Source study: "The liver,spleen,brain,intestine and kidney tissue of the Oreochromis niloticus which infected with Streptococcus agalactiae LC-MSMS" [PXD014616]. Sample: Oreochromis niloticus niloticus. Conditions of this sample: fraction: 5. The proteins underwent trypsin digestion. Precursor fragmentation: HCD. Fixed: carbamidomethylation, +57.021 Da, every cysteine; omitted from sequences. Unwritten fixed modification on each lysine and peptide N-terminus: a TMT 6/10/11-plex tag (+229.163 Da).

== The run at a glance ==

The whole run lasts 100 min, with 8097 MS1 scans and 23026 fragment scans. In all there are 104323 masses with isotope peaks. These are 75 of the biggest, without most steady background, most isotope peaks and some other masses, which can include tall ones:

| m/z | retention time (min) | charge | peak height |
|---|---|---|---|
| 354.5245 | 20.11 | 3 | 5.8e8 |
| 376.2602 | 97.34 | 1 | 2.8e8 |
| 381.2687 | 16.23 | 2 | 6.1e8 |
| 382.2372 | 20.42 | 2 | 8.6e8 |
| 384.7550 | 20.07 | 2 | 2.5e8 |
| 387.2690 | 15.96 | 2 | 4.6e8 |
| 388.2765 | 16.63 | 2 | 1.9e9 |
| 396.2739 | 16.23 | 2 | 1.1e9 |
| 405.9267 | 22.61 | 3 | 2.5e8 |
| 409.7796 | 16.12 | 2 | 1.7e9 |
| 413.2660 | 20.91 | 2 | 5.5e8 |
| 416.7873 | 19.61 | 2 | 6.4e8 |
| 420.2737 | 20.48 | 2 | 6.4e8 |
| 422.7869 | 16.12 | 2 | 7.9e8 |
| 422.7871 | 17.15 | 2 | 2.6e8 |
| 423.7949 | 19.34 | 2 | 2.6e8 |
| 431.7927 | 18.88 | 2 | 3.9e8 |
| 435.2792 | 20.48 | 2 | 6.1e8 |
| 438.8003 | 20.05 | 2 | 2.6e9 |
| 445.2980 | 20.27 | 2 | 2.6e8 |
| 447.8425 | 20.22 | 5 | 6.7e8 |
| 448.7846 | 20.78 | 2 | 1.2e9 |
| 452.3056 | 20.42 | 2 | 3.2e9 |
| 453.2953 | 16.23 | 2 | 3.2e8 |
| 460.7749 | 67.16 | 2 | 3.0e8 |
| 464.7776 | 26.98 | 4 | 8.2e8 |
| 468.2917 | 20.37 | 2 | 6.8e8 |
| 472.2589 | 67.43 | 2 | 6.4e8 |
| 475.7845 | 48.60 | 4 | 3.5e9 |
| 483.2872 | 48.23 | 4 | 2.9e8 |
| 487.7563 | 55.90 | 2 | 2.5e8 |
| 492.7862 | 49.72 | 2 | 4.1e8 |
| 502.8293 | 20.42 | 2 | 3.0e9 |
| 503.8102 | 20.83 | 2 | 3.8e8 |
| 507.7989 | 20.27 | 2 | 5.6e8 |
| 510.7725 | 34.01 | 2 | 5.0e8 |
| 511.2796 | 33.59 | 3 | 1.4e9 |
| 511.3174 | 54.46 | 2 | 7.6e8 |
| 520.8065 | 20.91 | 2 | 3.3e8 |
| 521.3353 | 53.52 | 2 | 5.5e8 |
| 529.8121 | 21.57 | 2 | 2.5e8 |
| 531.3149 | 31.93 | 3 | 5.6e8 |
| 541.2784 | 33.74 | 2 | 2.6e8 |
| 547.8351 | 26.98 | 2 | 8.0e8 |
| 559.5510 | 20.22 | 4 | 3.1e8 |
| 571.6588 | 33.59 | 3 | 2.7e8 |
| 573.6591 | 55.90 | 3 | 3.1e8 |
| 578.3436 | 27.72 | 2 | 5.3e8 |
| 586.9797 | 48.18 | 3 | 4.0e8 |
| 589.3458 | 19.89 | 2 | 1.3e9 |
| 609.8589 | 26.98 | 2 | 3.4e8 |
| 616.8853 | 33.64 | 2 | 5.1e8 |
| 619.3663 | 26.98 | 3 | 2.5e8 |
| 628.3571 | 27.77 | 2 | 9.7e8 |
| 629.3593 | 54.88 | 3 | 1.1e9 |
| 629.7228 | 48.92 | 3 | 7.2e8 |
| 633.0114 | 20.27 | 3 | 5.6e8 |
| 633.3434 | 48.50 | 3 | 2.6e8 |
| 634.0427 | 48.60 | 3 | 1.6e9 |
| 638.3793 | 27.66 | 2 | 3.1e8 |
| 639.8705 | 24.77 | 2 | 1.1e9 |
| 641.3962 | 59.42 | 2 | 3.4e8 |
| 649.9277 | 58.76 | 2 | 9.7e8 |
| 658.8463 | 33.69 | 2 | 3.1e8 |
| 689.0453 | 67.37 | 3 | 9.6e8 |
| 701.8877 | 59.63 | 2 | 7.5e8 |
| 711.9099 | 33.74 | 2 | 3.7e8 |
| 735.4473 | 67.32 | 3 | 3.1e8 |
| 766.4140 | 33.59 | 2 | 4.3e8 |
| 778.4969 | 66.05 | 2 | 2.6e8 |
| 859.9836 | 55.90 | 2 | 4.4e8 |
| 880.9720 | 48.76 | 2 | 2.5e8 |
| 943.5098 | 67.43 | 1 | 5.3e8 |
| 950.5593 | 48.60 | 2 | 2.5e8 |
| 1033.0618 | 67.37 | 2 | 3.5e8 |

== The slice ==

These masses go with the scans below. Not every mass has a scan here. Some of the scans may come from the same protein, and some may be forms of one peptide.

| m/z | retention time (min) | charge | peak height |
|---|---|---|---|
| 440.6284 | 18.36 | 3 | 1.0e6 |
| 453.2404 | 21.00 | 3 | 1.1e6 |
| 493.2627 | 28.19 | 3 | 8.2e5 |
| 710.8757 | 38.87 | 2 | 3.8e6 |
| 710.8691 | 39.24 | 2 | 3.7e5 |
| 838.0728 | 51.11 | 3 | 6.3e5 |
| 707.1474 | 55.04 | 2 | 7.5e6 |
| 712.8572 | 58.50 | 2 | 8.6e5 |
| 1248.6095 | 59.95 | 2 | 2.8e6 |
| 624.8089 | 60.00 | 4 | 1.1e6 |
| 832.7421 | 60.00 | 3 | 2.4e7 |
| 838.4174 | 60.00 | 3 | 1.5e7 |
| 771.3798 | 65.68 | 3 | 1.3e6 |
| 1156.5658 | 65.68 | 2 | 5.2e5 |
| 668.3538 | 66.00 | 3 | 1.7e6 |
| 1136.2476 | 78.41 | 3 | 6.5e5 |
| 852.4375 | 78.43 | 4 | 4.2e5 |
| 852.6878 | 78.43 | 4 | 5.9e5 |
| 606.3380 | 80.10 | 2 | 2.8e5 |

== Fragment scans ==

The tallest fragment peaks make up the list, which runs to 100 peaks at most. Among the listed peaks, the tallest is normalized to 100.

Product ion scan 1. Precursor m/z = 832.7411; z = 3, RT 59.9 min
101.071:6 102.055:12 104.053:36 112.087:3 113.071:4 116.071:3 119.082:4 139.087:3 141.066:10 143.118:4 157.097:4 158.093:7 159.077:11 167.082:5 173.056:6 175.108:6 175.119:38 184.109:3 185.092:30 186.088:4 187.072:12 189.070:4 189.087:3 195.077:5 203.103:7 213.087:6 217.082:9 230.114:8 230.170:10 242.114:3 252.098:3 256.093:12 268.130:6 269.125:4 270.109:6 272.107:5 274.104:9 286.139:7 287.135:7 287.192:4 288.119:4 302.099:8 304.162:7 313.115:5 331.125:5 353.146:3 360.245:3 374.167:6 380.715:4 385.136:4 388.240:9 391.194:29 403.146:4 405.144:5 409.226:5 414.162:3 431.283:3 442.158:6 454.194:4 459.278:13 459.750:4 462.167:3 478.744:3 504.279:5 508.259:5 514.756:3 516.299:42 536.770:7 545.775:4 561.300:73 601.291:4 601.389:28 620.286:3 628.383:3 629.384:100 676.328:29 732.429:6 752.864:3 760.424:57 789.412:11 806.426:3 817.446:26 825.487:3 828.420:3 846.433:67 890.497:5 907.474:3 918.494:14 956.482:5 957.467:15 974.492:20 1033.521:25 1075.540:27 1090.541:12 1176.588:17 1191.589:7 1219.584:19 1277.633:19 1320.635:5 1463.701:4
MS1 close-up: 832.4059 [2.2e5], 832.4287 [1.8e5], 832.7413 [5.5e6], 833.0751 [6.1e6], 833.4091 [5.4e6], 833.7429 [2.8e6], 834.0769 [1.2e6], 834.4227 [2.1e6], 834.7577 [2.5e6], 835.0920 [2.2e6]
Fragment annotation: 175.119 y1 | 304.162 y2 | 391.194 y3 | 504.279 y4 | 561.300 y5 | 676.328 y6 | 789.412 y7 | 846.433 y8 | 974.492 y9 | 1075.540 y10 | 1176.588 y11 | 1277.633 y12 | 1463.701 y14 | 287.192 b1 | 388.240 b2 | 459.278 b3 | 516.299 b4 | 629.384 b5 | 760.424 b6 | 817.446 b7 | 918.494 b8 | 1033.521 b9 | 1090.541 b10 | 1219.584 b11 | 1320.635 b12 | 158.093 y1-NH3 | 287.135 y2-NH3 | 374.167 y3-NH3 | 828.420 y8-H2O | 956.482 y9-H2O | 957.467 y9-NH3 | 478.744 y9-H2O^2 | 360.245 a2 | 431.283 a3 | 601.389 a5 | 732.429 a6 | 890.497 a8 | 1191.589 a11 | 141.066 int(GT-H2O) | 159.077 int(GT) | 173.056 int(DG) | 175.108 int(TT-CO) | 185.092 int(TT-H2O) | 186.088 int(QG) | 187.072 int(GE) | 189.070 int(MG) | 189.087 int(TD-CO) | 203.103 int(TT) | 217.082 int(TD) | 230.114 int(TQ) | 256.093 int(GTD-H2O) | 270.109 int(GET-H2O) | 274.104 int(GTD) | 286.139 int(GLD) | 288.119 int(GET) | 302.099 int(DGE) | 331.125 int(GTDG) | 403.146 int(TDGE) | 405.144 int(MGTD) | 101.071 Q immonium | 102.055 E immonium | 104.053 M immonium | 112.087 R-NH3 immonium | 230.170 cleaved tag
Proposed peptides:
- GTAGLMGTDGETTTQGLDGLSER (99%)

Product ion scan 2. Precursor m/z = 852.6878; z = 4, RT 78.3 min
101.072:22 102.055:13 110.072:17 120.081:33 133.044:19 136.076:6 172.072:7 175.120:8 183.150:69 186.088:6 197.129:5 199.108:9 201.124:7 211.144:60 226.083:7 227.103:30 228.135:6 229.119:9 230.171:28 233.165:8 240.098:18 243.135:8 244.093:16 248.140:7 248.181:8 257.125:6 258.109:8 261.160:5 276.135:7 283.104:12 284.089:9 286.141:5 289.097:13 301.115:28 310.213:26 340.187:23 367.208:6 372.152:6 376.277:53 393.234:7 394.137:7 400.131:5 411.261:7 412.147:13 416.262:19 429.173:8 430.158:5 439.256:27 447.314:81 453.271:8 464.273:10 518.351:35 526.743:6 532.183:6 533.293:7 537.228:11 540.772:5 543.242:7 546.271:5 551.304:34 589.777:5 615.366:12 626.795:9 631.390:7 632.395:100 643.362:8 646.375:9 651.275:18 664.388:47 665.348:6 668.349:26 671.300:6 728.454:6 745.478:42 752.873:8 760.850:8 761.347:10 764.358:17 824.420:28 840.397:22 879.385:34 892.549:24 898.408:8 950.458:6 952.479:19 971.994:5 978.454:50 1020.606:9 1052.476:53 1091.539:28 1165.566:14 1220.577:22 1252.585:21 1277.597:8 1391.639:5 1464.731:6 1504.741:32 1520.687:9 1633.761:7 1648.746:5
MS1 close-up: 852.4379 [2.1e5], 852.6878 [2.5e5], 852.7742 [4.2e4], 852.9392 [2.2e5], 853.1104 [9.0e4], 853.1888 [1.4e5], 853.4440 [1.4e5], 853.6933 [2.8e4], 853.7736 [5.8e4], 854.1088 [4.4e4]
Fragment annotation: 175.120 y1 | 416.262 y3 | 668.349 y5 | 840.397 y7 | 1052.476 y9 | 526.743 y9^2 | 1165.566 y10 | 1504.741 y13 | 752.873 y13^2 | 971.994 y17^2 | 393.234 b1 | 464.273 b2 | 551.304 b3 | 664.388 b4 | 824.420 b5 | 952.479 b6 | 1252.585 b9 | 1464.731 b11 | 533.293 b3-H2O | 646.375 b4-H2O | 286.141 int(N[+0.9840]GL) | 301.115 int(QN[+0.9840]G) | 310.213 int(LVP) | 340.187 int(PEI) | 372.152 int(QQN[+0.9840]) | 429.173 int(QQN[+0.9840]G) | 439.256 int(PIVE) | 453.271 int(PEIL) | 532.183 int(CQQN[+0.9840]) | 665.348 int(PIVEPE) | 101.072 Q immonium | 102.055 E immonium | 110.072 H immonium | 133.044 C(cam) immonium | 136.076 Y immonium | 230.171 cleaved tag
Proposed peptides:
- YASICQQN[+0.9840]GLVPIVEPEILPDGDHDLQR picked at isotope +1 (90%)

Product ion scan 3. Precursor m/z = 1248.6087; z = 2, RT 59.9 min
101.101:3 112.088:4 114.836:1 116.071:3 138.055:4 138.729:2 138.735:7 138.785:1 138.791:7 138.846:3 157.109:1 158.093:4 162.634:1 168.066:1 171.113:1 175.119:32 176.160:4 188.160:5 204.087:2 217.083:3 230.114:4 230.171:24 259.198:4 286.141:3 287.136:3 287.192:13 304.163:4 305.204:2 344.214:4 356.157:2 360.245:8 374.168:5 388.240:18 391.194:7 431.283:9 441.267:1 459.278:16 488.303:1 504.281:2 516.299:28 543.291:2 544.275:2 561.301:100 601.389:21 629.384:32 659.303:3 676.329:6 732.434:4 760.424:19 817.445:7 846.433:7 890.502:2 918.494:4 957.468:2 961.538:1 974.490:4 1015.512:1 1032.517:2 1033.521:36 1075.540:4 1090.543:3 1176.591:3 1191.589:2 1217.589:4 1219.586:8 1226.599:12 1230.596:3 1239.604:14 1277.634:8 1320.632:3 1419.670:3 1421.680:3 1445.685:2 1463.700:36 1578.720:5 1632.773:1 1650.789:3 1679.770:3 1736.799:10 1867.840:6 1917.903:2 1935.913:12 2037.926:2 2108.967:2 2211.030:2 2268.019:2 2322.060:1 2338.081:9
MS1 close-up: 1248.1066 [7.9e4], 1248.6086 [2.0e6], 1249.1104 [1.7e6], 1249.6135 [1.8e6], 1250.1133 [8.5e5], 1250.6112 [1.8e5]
Same neutral mass as scan 1, at another charge and at about the same time. Recurring here: scan 1's y5, y6, y8, y9, y10, y11, y12 and y14.
Fragment annotation: 175.119 y1 | 304.163 y2 | 391.194 y3 | 504.281 y4 | 561.301 y5 | 676.329 y6 | 846.433 y8 | 974.490 y9 | 1075.540 y10 | 1176.591 y11 | 1277.634 y12 | 1463.700 y14 | 1578.720 y15 | 1679.770 y16 | 1736.799 y17 | 1867.840 y18 | 2037.926 y20 | 2108.967 y21 | 287.192 b1 | 388.240 b2 | 459.278 b3 | 516.299 b4 | 629.384 b5 | 760.424 b6 | 817.445 b7 | 918.494 b8 | 1033.521 b9 | 1090.543 b10 | 1219.586 b11 | 1320.632 b12 | 1421.680 b13 | 1650.789 b15 | 1935.913 b18 | 157.109 y1-H2O | 158.093 y1-NH3 | 287.136 y2-NH3 | 374.168 y3-NH3 | 543.291 y5-H2O | 544.275 y5-NH3 | 659.303 y6-NH3 | 957.468 y9-NH3 | 1445.685 y14-H2O | 441.267 b3-H2O | 1015.512 b9-H2O | 1632.773 b15-H2O | 1917.903 b18-H2O | 259.198 a1 | 360.245 a2 | 431.283 a3 | 488.303 a4 | 601.389 a5 | 732.434 a6 | 890.502 a8 | 1191.589 a11 | 1239.604 parent-H2O^2 | 171.113 int(GL) | 217.083 int(TD) | 230.114 int(TQ) | 286.141 int(GLD) | 112.088 R-NH3 immonium | 230.171 cleaved tag
Proposed peptides:
- GTAGLMGTDGETTTQGLDGLSER (99%)

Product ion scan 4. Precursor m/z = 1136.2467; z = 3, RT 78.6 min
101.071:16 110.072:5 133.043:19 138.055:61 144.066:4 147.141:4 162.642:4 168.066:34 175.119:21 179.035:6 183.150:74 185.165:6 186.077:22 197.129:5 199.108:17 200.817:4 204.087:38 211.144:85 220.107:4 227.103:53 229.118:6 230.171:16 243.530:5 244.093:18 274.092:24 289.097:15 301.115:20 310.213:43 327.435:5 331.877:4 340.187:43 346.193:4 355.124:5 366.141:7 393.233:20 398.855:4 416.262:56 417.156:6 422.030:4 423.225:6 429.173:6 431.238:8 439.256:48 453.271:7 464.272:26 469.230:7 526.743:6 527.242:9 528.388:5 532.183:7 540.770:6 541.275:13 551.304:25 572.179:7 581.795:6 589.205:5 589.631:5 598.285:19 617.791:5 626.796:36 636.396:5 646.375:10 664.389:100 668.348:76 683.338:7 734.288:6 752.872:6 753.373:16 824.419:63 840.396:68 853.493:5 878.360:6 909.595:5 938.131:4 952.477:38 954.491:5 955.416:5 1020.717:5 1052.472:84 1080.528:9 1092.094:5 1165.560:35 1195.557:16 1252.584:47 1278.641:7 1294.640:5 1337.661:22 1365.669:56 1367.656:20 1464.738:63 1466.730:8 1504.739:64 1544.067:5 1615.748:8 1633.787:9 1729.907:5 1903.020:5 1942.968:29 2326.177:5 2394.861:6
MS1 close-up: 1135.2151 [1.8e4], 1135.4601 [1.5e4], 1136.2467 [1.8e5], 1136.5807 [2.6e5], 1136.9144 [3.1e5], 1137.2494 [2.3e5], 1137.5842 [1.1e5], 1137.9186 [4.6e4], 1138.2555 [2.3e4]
Fragment annotation: 175.119 y1 | 416.262 y3 | 668.348 y5 | 840.396 y7 | 955.416 y8 | 1052.472 y9 | 526.743 y9^2 | 1165.560 y10 | 1278.641 y11 | 1504.739 y13 | 752.872 y13^2 | 1633.787 y14 | 393.233 b1 | 464.272 b2 | 551.304 b3 | 664.389 b4 | 824.419 b5 | 952.477 b6 | 1080.528 b7 | 1195.557 b8 | 1252.584 b9 | 1365.669 b10 | 1464.738 b11 | 646.375 b4-H2O | 636.396 a4 | 183.150 int(PI-CO) | 197.129 int(VP) | 199.108 int(EP-CO) | 211.144 int(PI) | 227.103 int(EP) | 229.118 int(VE) | 244.093 int(QN[+0.9840]) | 289.097 int(CQ) | 301.115 int(QN[+0.9840]G) | 310.213 int(LVP) | 340.187 int(PEI) | 417.156 int(CQQ) | 429.173 int(QQN[+0.9840]G) | 439.256 int(PIVE) | 453.271 int(PEIL) | 469.230 int(EPEI) | 532.183 int(CQQN[+0.9840]) | 101.071 Q immonium | 110.072 H immonium | 133.043 C(cam) immonium | 230.171 cleaved tag
Proposed peptides:
- YASICQQN[+0.9840]GLVPIVEPEILPDGDHDLQR (99%)

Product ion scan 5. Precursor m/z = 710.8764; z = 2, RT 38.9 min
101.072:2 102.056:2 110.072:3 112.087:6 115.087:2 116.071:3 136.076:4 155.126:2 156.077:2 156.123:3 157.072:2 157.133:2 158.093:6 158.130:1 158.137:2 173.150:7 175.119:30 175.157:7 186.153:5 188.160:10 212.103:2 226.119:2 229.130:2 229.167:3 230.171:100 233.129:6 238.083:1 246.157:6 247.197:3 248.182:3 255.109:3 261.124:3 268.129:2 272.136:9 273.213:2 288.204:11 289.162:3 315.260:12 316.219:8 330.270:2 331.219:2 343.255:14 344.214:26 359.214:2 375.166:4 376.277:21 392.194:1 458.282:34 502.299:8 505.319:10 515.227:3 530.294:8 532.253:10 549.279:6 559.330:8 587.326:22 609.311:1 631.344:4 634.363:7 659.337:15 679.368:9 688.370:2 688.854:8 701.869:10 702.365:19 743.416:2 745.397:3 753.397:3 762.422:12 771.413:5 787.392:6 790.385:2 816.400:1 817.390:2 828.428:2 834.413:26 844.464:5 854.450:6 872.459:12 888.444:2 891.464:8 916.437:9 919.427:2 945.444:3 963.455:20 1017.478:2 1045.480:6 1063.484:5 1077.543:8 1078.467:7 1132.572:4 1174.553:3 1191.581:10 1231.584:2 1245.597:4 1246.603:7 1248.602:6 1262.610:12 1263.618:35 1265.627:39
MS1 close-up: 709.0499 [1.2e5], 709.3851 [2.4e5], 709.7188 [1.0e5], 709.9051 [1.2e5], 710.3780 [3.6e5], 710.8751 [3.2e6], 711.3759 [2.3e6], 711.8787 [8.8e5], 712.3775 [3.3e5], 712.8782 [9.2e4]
Fragment annotation: 175.119 y1 | 289.162 y2 | 549.279 y4 | 834.413 y7 | 963.455 y8 | 343.255 b1 | 458.282 b2 | 587.326 b3 | 771.413 b5 | 872.459 b6 | 1132.572 b8 | 158.093 y1-NH3 | 272.136 y2-NH3 | 532.253 y4-NH3 | 816.400 y7-H2O | 817.390 y7-NH3 | 945.444 y8-H2O | 753.397 b5-H2O | 854.450 b6-H2O | 315.260 a1 | 559.330 a3 | 743.416 a5 | 844.464 a6 | 701.869 parent-H2O^2 | 375.166 int(PYN) | 102.056 E immonium | 112.087 R-NH3 immonium | 136.076 Y immonium | 230.171 cleaved tag
Proposed peptides:
- IDEPSTPYNR (90%)

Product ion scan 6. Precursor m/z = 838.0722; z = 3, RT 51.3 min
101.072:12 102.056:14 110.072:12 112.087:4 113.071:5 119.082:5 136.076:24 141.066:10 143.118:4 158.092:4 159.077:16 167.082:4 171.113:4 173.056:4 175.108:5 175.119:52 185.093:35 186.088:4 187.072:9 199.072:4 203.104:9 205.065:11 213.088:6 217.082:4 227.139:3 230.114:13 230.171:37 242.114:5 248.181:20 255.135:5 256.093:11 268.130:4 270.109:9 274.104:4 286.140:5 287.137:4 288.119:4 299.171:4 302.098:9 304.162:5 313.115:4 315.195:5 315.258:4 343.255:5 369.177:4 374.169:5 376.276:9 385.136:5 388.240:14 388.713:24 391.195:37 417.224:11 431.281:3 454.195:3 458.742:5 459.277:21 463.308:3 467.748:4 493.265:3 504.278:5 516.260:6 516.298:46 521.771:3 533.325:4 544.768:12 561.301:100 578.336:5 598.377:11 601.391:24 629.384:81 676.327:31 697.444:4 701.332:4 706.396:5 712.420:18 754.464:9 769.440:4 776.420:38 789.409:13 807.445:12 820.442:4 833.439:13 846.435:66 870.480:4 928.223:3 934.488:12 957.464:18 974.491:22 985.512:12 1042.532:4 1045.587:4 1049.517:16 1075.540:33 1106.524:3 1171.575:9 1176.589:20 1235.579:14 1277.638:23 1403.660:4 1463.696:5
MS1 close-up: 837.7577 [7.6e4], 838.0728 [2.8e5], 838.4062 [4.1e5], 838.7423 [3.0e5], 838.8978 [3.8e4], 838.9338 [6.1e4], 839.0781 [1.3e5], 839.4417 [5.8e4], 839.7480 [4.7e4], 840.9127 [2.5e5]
Compared with scan 3, the neutral mass is about 15.99 Da heavier. Shared peaks include scan 3's y5, y6, y8, y9, y10, y11, y12 and y14. Shifted by that mass: that scan's b6 to 776.420, b7 to 833.439, b8 to 934.488, b9 to 1049.517, b11 to 1235.579.
Fragment annotation: 175.119 y1 | 304.162 y2 | 391.195 y3 | 504.278 y4 | 561.301 y5 | 676.327 y6 | 789.409 y7 | 846.435 y8 | 974.491 y9 | 1075.540 y10 | 1176.589 y11 | 1277.638 y12 | 1463.696 y14 | 388.240 b2 | 459.277 b3 | 516.298 b4 | 629.384 b5 | 776.420 b6 | 833.439 b7 | 934.488 b8 | 1049.517 b9 | 1235.579 b11 | 158.092 y1-NH3 | 287.137 y2-NH3 | 374.169 y3-NH3 | 957.464 y9-NH3 | 712.420 b6-CH4SO | 769.440 b7-CH4SO | 985.512 b9-CH4SO | 1042.532 b10-CH4SO | 1171.575 b11-CH4SO | 431.281 a3 | 601.391 a5 | 141.066 int(GT-H2O) | 143.118 int(GL-CO) | 159.077 int(GT) | 171.113 int(GL) | 173.056 int(DG) | 175.108 int(TT-CO) | 185.093 int(TT-H2O) | 186.088 int(QG) | 187.072 int(GE) | 199.072 int(TD-H2O) | 203.104 int(TT) | 205.065 int(M[+15.9949]G) | 217.082 int(TD) | 230.114 int(TQ) | 256.093 int(GTD-H2O) | 270.109 int(GET-H2O) | 274.104 int(GTD) | 286.140 int(GLD) | 288.119 int(GET) | 299.171 int(QGL) | 302.098 int(DGE) | 101.072 Q immonium | 102.056 E immonium | 112.087 R-NH3 immonium | 230.171 cleaved tag
Proposed peptides:
- GTAGLM[+15.9949]GTDGETTTQGLDGLSER (99%)

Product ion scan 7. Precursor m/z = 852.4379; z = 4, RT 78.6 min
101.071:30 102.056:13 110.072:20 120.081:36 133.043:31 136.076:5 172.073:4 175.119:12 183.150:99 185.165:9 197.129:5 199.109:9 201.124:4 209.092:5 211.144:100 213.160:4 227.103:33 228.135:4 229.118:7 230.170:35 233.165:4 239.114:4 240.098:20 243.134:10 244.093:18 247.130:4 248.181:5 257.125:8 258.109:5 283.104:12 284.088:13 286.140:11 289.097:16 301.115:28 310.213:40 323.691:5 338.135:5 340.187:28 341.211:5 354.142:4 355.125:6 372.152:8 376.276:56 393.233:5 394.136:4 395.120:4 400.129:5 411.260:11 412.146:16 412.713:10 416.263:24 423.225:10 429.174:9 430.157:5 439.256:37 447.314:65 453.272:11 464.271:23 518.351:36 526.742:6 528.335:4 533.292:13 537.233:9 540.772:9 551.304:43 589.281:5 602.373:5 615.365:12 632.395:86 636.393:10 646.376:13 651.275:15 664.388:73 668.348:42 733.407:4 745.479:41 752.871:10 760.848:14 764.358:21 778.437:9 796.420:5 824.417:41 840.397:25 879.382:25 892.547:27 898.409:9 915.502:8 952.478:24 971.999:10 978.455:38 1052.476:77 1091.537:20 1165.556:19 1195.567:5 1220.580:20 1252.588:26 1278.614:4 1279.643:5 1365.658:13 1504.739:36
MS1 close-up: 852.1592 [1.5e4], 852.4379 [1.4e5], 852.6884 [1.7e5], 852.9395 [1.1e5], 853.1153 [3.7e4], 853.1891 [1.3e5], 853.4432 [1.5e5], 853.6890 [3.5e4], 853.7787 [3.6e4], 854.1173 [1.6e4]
Same neutral mass as scan 4, in a different charge state and at about the same time. Recurring here: that scan's y3, y5, y7, y9, y9^2, y10, y13 and y13^2.
Fragment annotation: 175.119 y1 | 416.263 y3 | 668.348 y5 | 840.397 y7 | 1052.476 y9 | 526.742 y9^2 | 1165.556 y10 | 1504.739 y13 | 752.871 y13^2 | 971.999 y17^2 | 393.233 b1 | 464.271 b2 | 551.304 b3 | 664.388 b4 | 824.417 b5 | 952.478 b6 | 1195.567 b8 | 1252.588 b9 | 1365.658 b10 | 533.292 b3-H2O | 646.376 b4-H2O | 636.393 a4 | 796.420 a5 | 286.140 int(N[+0.9840]GL) | 301.115 int(QN[+0.9840]G) | 310.213 int(LVP) | 340.187 int(PEI) | 372.152 int(QQN[+0.9840]) | 429.174 int(QQN[+0.9840]G) | 439.256 int(PIVE) | 453.272 int(PEIL) | 101.071 Q immonium | 102.056 E immonium | 110.072 H immonium | 133.043 C(cam) immonium | 136.076 Y immonium | 230.170 cleaved tag
Proposed peptides:
- YASICQQN[+0.9840]GLVPIVEPEILPDGDHDLQR (98%)

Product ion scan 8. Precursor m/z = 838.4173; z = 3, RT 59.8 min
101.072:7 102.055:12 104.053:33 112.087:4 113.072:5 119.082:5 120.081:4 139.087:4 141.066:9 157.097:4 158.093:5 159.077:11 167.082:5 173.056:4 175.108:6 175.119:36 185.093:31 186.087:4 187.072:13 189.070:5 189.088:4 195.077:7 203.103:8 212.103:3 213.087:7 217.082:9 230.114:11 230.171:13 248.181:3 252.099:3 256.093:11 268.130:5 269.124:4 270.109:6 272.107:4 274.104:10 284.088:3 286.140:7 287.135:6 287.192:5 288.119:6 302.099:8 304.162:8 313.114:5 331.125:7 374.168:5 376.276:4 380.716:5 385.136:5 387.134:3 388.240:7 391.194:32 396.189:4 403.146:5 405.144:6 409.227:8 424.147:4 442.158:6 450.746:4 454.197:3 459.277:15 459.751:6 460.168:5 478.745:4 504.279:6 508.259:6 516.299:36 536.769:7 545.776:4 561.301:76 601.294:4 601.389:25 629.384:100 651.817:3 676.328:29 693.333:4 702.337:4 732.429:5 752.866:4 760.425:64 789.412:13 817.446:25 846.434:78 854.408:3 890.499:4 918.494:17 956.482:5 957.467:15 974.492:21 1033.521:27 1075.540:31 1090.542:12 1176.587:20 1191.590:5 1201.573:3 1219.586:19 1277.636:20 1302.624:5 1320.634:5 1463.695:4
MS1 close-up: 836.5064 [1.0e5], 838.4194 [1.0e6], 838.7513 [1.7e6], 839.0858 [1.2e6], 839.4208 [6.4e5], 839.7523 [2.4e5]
Fragment annotation: 175.119 y1 | 304.162 y2 | 391.194 y3 | 504.279 y4 | 561.301 y5 | 676.328 y6 | 789.412 y7 | 846.434 y8 | 974.492 y9 | 1075.540 y10 | 1176.587 y11 | 1277.636 y12 | 1463.695 y14 | 287.192 b1 | 388.240 b2 | 459.277 b3 | 516.299 b4 | 629.384 b5 | 158.093 y1-NH3 | 287.135 y2-NH3 | 374.168 y3-NH3 | 956.482 y9-H2O | 957.467 y9-NH3 | 478.745 y9-H2O^2 | 601.389 a5 | 141.066 int(GT-H2O) | 159.077 int(GT) | 173.056 int(DG) | 175.108 int(TT-CO) | 185.093 int(TT-H2O) | 186.087 int(QG) | 187.072 int(GE) | 189.088 int(TD-CO) | 203.103 int(TT) | 212.103 int(TQ-H2O) | 217.082 int(TD) | 230.114 int(TQ) | 256.093 int(GTD-H2O) | 270.109 int(GET-H2O) | 274.104 int(GTD) | 284.088 int(DGE-H2O) | 286.140 int(GLD) | 288.119 int(GET) | 302.099 int(DGE) | 331.125 int(GTDG) | 403.146 int(TDGE) | 101.072 Q immonium | 102.055 E immonium | 104.053 M immonium | 112.087 R-NH3 immonium | 230.171 cleaved tag
Proposed peptides:
- GTAGLM[+15.9949]GTDGETTTQGLDGLSER picked at isotope +1 (90%)

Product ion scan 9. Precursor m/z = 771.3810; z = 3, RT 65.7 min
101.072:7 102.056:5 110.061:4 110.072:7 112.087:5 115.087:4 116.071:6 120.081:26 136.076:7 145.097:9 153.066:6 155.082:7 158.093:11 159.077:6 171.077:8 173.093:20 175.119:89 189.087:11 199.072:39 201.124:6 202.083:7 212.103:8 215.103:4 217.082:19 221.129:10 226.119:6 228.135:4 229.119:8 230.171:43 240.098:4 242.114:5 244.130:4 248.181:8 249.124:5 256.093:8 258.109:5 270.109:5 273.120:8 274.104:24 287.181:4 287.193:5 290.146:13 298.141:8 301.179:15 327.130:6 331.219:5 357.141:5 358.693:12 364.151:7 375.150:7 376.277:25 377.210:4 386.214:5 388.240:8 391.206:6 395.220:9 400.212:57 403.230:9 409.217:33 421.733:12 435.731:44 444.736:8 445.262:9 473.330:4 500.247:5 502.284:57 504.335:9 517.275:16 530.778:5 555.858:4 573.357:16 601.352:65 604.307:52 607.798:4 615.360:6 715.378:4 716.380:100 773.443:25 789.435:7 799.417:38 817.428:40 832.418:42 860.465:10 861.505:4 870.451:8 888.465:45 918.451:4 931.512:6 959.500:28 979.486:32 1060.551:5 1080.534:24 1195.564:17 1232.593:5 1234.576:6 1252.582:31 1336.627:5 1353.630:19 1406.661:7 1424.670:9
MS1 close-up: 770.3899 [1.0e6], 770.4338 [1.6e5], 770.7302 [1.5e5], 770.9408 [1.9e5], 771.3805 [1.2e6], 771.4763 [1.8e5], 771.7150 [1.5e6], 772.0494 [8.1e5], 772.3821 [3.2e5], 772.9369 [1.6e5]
Fragment annotation: 175.119 y1 | 290.146 y2 | 403.230 y3 | 517.275 y4 | 604.307 y5 | 832.418 y7 | 979.486 y8 | 1080.534 y9 | 1195.564 y10 | 1252.582 y11 | 1353.630 y12 | 1424.670 y13 | 287.193 b1 | 388.240 b2 | 445.262 b3 | 502.284 b4 | 601.352 b5 | 716.380 b6 | 817.428 b7 | 888.465 b8 | 959.500 b9 | 1060.551 b10 | 1232.593 b12 | 158.093 y1-NH3 | 273.120 y2-NH3 | 500.247 y4-NH3 | 1234.576 y11-H2O | 1406.661 y13-H2O | 799.417 b7-H2O | 870.451 b8-H2O | 573.357 a5 | 789.435 a7 | 860.465 a8 | 931.512 a9 | 145.097 int(TA-CO) | 155.082 int(TA-H2O) | 159.077 int(TG) | 173.093 int(TA) | 189.087 int(DT-CO) | 199.072 int(DT-H2O) | 201.124 int(IS) | 202.083 int(SN) | 215.103 int(VD) | 217.082 int(DT) | 221.129 int(TF-CO) | 226.119 int(TAA-H2O) | 228.135 int(NL) | 229.119 int(DI) | 244.130 int(TAA) | 249.124 int(TF) | 256.093 int(TGD-H2O) | 274.104 int(TGD) | 364.151 int(DTF) | 375.150 int(TGDT) | 112.087 R-NH3 immonium | 120.081 F immonium | 230.171 cleaved tag
Proposed peptides:
- GTGGVDTAATGDTFDISNLDR (99%)

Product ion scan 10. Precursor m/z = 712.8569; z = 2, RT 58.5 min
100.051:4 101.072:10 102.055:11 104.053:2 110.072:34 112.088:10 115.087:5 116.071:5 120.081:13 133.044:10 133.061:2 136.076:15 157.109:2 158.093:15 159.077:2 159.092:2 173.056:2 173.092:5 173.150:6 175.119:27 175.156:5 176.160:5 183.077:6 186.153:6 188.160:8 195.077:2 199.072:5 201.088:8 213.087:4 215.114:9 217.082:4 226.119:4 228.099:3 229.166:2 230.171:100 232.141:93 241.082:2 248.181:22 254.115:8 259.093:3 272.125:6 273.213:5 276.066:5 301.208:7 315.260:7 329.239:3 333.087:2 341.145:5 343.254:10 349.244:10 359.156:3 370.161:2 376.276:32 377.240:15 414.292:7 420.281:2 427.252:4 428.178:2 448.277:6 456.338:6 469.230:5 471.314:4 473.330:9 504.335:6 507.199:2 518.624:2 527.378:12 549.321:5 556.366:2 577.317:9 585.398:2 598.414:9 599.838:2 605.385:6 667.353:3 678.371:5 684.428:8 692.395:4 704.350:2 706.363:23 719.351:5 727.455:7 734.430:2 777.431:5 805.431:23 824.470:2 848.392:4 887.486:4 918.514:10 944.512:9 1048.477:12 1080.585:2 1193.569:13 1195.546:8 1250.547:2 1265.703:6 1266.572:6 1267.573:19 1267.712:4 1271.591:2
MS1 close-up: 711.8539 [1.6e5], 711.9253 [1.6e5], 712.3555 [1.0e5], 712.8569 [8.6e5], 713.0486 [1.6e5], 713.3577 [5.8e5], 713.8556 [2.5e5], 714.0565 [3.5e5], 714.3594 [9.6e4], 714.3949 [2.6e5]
Fragment annotation: 175.119 y1 | 232.141 y2 | 507.199 y4 | 719.351 y6 | 848.392 y7 | 1048.477 y9 | 377.240 b1 | 448.277 b2 | 577.317 b3 | 706.363 b4 | 805.431 b5 | 918.514 b6 | 1193.569 b8 | 157.109 y1-H2O | 158.093 y1-NH3 | 215.114 y2-NH3 | 349.244 a1 | 420.281 a2 | 549.321 a3 | 678.371 a4 | 777.431 a5 | 704.350 parent-NH3^2 | 333.087 int(CDG) | 102.055 E immonium | 112.088 R-NH3 immonium | 120.081 F immonium | 133.044 C(cam) immonium | 230.171 cleaved tag
Proposed peptides:
- FAEEVLCDGR (99%)

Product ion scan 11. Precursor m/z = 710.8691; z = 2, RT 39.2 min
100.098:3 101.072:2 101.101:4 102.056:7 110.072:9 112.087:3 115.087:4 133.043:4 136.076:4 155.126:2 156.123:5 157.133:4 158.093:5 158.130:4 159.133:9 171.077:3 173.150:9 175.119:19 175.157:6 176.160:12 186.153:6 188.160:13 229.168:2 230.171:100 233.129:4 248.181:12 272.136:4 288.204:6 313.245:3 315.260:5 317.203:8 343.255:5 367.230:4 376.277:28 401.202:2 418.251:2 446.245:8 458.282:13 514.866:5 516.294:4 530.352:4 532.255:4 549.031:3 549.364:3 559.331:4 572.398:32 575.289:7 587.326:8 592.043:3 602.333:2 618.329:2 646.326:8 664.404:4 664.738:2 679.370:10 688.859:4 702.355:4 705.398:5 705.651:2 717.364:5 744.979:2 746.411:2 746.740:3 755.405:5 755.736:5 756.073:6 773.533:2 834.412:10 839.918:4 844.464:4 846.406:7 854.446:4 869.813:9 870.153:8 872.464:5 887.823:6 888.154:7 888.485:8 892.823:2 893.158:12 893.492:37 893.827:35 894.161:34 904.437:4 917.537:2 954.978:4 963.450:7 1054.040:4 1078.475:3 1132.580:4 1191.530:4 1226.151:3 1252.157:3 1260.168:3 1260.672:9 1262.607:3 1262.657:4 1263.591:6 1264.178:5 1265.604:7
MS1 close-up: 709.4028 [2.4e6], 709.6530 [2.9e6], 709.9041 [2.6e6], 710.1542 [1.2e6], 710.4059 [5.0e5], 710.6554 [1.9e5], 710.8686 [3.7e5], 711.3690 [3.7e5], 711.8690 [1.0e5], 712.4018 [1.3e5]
The same precursor as scan 5 and at about the same time. Recurring here: scan 5's b1, b2, b3, b6, b8, y1, y7 and y8.
Fragment annotation: 175.119 y1 | 834.412 y7 | 963.450 y8 | 1078.475 y9 | 343.255 b1 | 458.282 b2 | 587.326 b3 | 872.464 b6 | 1132.580 b8 | 158.093 y1-NH3 | 272.136 y2-NH3 | 532.255 y4-NH3 | 854.446 b6-H2O | 315.260 a1 | 559.331 a3 | 844.464 a6 | 702.355 parent-NH3^2 | 102.056 E immonium | 112.087 R-NH3 immonium | 136.076 Y immonium | 230.171 cleaved tag
Proposed peptides:
- IDEPSTPYNR (80%)
- other (20%)

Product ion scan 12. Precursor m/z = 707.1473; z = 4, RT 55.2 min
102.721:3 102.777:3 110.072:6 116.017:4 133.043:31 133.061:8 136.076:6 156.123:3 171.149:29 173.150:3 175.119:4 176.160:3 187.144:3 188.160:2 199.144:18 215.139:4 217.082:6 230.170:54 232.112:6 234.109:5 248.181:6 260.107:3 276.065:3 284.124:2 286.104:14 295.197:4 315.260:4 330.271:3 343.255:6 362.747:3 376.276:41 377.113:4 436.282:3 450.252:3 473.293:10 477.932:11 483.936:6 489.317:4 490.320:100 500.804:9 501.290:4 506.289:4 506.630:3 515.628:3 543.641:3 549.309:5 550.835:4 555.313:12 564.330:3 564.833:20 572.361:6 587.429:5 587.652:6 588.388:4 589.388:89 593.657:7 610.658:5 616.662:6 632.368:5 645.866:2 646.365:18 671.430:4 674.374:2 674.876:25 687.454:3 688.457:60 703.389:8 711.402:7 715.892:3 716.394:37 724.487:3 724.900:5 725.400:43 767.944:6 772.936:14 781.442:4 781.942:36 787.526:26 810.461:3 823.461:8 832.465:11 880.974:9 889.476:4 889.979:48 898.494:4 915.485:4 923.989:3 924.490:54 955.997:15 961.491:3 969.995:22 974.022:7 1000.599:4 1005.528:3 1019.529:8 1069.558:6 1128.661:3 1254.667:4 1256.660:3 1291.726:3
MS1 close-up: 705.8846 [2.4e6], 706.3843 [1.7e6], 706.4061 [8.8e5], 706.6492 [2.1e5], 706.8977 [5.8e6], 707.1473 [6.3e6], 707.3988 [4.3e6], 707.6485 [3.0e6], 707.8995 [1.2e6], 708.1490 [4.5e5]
Fragment annotation: 376.276 y1 | 490.320 y2 | 589.388 y3 | 295.197 y3^2 | 688.457 y4 | 787.526 y5 | 587.429 b1 | 724.487 b2 | 362.747 b2^2 | 436.282 b3^2 | 1000.599 b4 | 500.804 b4^2 | 1128.661 b5 | 564.833 b5^2 | 1291.726 b6 | 646.365 b6^2 | 674.876 b7^2 | 450.252 b7^3 | 725.400 b8^2 | 483.936 b8^3 | 781.942 b9^2 | 832.465 b10^2 | 555.313 b10^3 | 889.979 b11^2 | 593.657 b11^3 | 969.995 b12^2 | 1019.529 b13^2 | 473.293 y2-NH3 | 572.361 y3-NH3 | 671.430 y4-NH3 | 716.394 b8-H2O^2 | 772.936 b9-H2O^2 | 823.461 b10-H2O^2 | 880.974 b11-H2O^2 | 171.149 int(VV-CO) | 187.144 int(TL-CO) | 199.144 int(VV) | 215.139 int(TL) | 217.082 int(TD) | 232.112 int(CV-CO) | 260.107 int(CV) | 276.065 int(DC) | 377.113 int(TDC) | 110.072 H immonium | 133.043 C(cam) immonium | 136.076 Y immonium | 230.170 cleaved tag
Proposed peptides:
- KHFEQYGTLTDCVVVVNK picked at isotope +1 (99%)

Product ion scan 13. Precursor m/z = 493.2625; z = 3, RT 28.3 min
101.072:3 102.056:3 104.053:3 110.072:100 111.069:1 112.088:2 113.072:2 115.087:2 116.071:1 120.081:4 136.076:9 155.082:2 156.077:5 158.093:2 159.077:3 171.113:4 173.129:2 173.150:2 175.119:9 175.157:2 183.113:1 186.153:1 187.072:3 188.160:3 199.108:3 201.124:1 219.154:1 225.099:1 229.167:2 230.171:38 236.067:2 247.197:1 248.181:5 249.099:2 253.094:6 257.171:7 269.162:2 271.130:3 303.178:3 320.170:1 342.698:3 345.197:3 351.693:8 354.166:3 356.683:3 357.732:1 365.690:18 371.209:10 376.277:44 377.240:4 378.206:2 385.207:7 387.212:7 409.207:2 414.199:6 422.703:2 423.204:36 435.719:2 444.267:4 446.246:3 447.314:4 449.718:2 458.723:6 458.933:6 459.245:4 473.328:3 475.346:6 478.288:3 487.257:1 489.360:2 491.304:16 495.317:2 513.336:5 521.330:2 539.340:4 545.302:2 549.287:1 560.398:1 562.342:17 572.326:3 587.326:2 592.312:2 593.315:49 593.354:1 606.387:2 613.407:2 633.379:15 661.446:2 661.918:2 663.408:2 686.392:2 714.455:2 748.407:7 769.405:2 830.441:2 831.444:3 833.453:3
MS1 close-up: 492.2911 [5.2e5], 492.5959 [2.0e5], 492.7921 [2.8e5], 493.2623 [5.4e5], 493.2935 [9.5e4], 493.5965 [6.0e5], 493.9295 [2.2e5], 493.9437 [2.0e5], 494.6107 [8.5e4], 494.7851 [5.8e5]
Fragment annotation: 376.277 y1 | 491.304 y2 | 562.342 y3 | 633.379 y4 | 748.407 y5 | 377.240 b1 | 478.288 b2 | 593.315 b3 | 365.690 b4^2 | 423.204 b5^2 | 458.723 b6^2 | 356.683 b4-H2O^2 | 414.199 b5-H2O^2 | 449.718 b6-H2O^2 | 487.257 parent-H2O^3 | 159.077 int(DA-CO) | 187.072 int(DA) | 225.099 int(DH-CO) | 253.094 int(DH) | 110.072 H immonium | 120.081 F immonium | 230.171 cleaved tag
Proposed peptides:
- FTDHDAADK (99%)

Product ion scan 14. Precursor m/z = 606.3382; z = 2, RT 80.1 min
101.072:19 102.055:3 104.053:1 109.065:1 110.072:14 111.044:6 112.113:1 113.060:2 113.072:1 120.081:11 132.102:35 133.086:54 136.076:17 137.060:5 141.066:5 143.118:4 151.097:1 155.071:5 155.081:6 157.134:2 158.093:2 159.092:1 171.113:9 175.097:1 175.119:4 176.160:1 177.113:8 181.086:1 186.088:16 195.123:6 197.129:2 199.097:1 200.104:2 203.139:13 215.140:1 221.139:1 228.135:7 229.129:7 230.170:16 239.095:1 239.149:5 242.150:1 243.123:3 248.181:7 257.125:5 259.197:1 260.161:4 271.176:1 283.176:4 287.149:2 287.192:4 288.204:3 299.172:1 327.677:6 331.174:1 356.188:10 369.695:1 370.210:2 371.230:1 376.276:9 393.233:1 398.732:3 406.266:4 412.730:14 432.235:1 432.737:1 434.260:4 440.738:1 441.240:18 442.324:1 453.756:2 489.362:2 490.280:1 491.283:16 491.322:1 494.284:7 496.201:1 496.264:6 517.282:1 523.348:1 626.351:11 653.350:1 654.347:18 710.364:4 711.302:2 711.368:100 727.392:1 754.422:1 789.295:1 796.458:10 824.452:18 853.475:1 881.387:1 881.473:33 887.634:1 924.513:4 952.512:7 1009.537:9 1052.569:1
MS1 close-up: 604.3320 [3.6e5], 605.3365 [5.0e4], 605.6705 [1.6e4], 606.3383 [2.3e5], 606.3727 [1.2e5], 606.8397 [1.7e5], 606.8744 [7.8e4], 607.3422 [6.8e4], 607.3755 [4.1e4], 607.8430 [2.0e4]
Fragment annotation: 132.102 y1 | 203.139 y2 | 260.161 y3 | 287.192 b1 | 434.260 b2 | 491.283 b3 | 654.347 b4 | 711.368 b5 | 824.452 b6 | 881.473 b7 | 952.512 b8 | 1009.537 b9 | 242.150 y3-H2O | 259.197 a1 | 406.266 a2 | 626.351 a4 | 796.458 a6 | 853.475 a7 | 924.513 a8 | 143.118 int(GL-CO) | 171.113 int(GL) | 186.088 int(GAG) | 200.104 int(AGA) | 228.135 int(GLG) | 257.125 int(GAGA) | 299.172 int(GLGA) | 120.081 F immonium | 136.076 Y immonium | 230.170 cleaved tag
Proposed peptides:
- GFGYGLGAGAL (99%)

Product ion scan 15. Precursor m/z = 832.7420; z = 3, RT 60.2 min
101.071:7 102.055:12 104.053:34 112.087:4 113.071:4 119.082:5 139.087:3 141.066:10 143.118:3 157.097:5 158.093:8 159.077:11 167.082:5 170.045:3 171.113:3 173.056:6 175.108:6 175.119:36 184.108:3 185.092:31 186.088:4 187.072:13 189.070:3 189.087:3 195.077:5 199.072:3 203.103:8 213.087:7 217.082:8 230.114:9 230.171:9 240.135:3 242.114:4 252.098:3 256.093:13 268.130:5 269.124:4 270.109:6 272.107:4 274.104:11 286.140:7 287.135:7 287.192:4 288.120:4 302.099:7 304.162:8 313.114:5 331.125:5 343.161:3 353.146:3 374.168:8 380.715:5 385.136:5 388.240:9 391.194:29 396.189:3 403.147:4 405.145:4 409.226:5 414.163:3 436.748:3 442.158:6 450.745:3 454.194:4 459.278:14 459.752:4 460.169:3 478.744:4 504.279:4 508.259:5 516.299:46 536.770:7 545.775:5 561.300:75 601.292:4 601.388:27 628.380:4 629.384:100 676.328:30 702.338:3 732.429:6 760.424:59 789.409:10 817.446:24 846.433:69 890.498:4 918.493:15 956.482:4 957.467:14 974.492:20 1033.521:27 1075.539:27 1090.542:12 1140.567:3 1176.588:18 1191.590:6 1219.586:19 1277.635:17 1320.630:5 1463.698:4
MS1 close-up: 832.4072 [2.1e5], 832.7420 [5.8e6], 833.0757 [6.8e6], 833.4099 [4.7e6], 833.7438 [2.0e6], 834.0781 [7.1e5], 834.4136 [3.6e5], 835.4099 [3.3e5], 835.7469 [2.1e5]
Same neutral mass as scan 3, at another charge and at about the same time. The peaks in common include scan 3's y5, y6, y8, y9, y10, y11, y12 and y14.
Fragment annotation: 175.119 y1 | 304.162 y2 | 391.194 y3 | 504.279 y4 | 561.300 y5 | 676.328 y6 | 789.409 y7 | 846.433 y8 | 974.492 y9 | 1075.539 y10 | 1176.588 y11 | 1277.635 y12 | 1463.698 y14 | 287.192 b1 | 388.240 b2 | 459.278 b3 | 516.299 b4 | 629.384 b5 | 760.424 b6 | 817.446 b7 | 918.493 b8 | 1033.521 b9 | 1090.542 b10 | 1219.586 b11 | 1320.630 b12 | 158.093 y1-NH3 | 287.135 y2-NH3 | 374.168 y3-NH3 | 956.482 y9-H2O | 957.467 y9-NH3 | 478.744 y9-H2O^2 | 601.388 a5 | 732.429 a6 | 890.498 a8 | 1191.590 a11 | 141.066 int(GT-H2O) | 143.118 int(GL-CO) | 159.077 int(GT) | 171.113 int(GL) | 173.056 int(DG) | 175.108 int(TT-CO) | 185.092 int(TT-H2O) | 186.088 int(QG) | 187.072 int(GE) | 189.070 int(MG) | 189.087 int(TD-CO) | 199.072 int(TD-H2O) | 203.103 int(TT) | 217.082 int(TD) | 230.114 int(TQ) | 256.093 int(GTD-H2O) | 270.109 int(GET-H2O) | 274.104 int(GTD) | 286.140 int(GLD) | 288.120 int(GET) | 302.099 int(DGE) | 331.125 int(GTDG) | 343.161 int(GLDG) | 403.147 int(TDGE) | 405.145 int(MGTD) | 101.071 Q immonium | 102.055 E immonium | 104.053 M immonium | 112.087 R-NH3 immonium | 230.171 cleaved tag
Proposed peptides:
- GTAGLMGTDGETTTQGLDGLSER (99%)

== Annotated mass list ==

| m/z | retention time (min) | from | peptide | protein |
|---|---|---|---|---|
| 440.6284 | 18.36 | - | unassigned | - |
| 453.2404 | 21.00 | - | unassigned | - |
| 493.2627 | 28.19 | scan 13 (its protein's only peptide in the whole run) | FTDHDAADK | Heterogeneous nuclear ribonucleoprotein A0b (A0A669CDA0) (rests on one peptide) |
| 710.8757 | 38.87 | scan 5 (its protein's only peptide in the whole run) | IDEPSTPYNR | ppp1r2 (rests on one peptide) |
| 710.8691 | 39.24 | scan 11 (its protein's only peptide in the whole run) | IDEPSTPYNR (uncertain) | ppp1r2, if the peptide is right (rests on one peptide) |
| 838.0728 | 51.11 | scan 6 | GTAGLM[+15.9949]GTDGETTTQGLDGLSER | ALDOB |
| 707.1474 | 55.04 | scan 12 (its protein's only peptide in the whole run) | KHFEQYGTLTDCVVVVNK picked at isotope +1 | Heterogeneous nuclear ribonucleoprotein A0b (A0A669CDA0) (rests on one peptide) |
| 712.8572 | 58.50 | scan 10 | FAEEVLCDGR | CSRP1 |
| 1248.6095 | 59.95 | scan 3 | GTAGLMGTDGETTTQGLDGLSER | ALDOB |
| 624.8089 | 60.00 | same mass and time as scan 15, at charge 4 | GTAGLMGTDGETTTQGLDGLSER | ALDOB |
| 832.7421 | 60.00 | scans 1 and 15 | GTAGLMGTDGETTTQGLDGLSER | ALDOB |
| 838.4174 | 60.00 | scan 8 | GTAGLM[+15.9949]GTDGETTTQGLDGLSER picked at isotope +1 | ALDOB |
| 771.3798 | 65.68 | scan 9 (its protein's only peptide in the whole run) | GTGGVDTAATGDTFDISNLDR | a variant or close relative of CKMT1A (rests on one peptide) |
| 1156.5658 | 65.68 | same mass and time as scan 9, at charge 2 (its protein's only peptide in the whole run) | GTGGVDTAATGDTFDISNLDR | a variant or close relative of CKMT1A (rests on one peptide) |
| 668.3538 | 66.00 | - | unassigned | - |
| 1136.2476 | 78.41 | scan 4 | YASICQQN[+0.9840]GLVPIVEPEILPDGDHDLQR | ALDOB |
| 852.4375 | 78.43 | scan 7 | YASICQQN[+0.9840]GLVPIVEPEILPDGDHDLQR | ALDOB |
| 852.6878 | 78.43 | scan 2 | YASICQQN[+0.9840]GLVPIVEPEILPDGDHDLQR picked at isotope +1 | ALDOB |
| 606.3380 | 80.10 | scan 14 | GFGYGLGAGAL | CSRP1 |

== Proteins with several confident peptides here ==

- Scans 1, 2, 3, 4, 6, 7, 8 and 15: 2 peptides of Fructose-bisphosphate aldolase (ALDOB, A0A669CWB8). These scans cover residues 167-189 and 229-256 of its 419 residues.
- Scans 10 and 14: 2 peptides of Cysteine and glycine-rich protein 1 (CSRP1, I3K300). These scans cover residues 18-27 and 179-189 of its 193 residues.
- Scans 12 and 13: 2 peptides of Heterogeneous nuclear ribonucleoprotein A0b (LOC100695023, A0A669CDA0). These scans cover residues 24-41 and 145-153 of its 302 residues.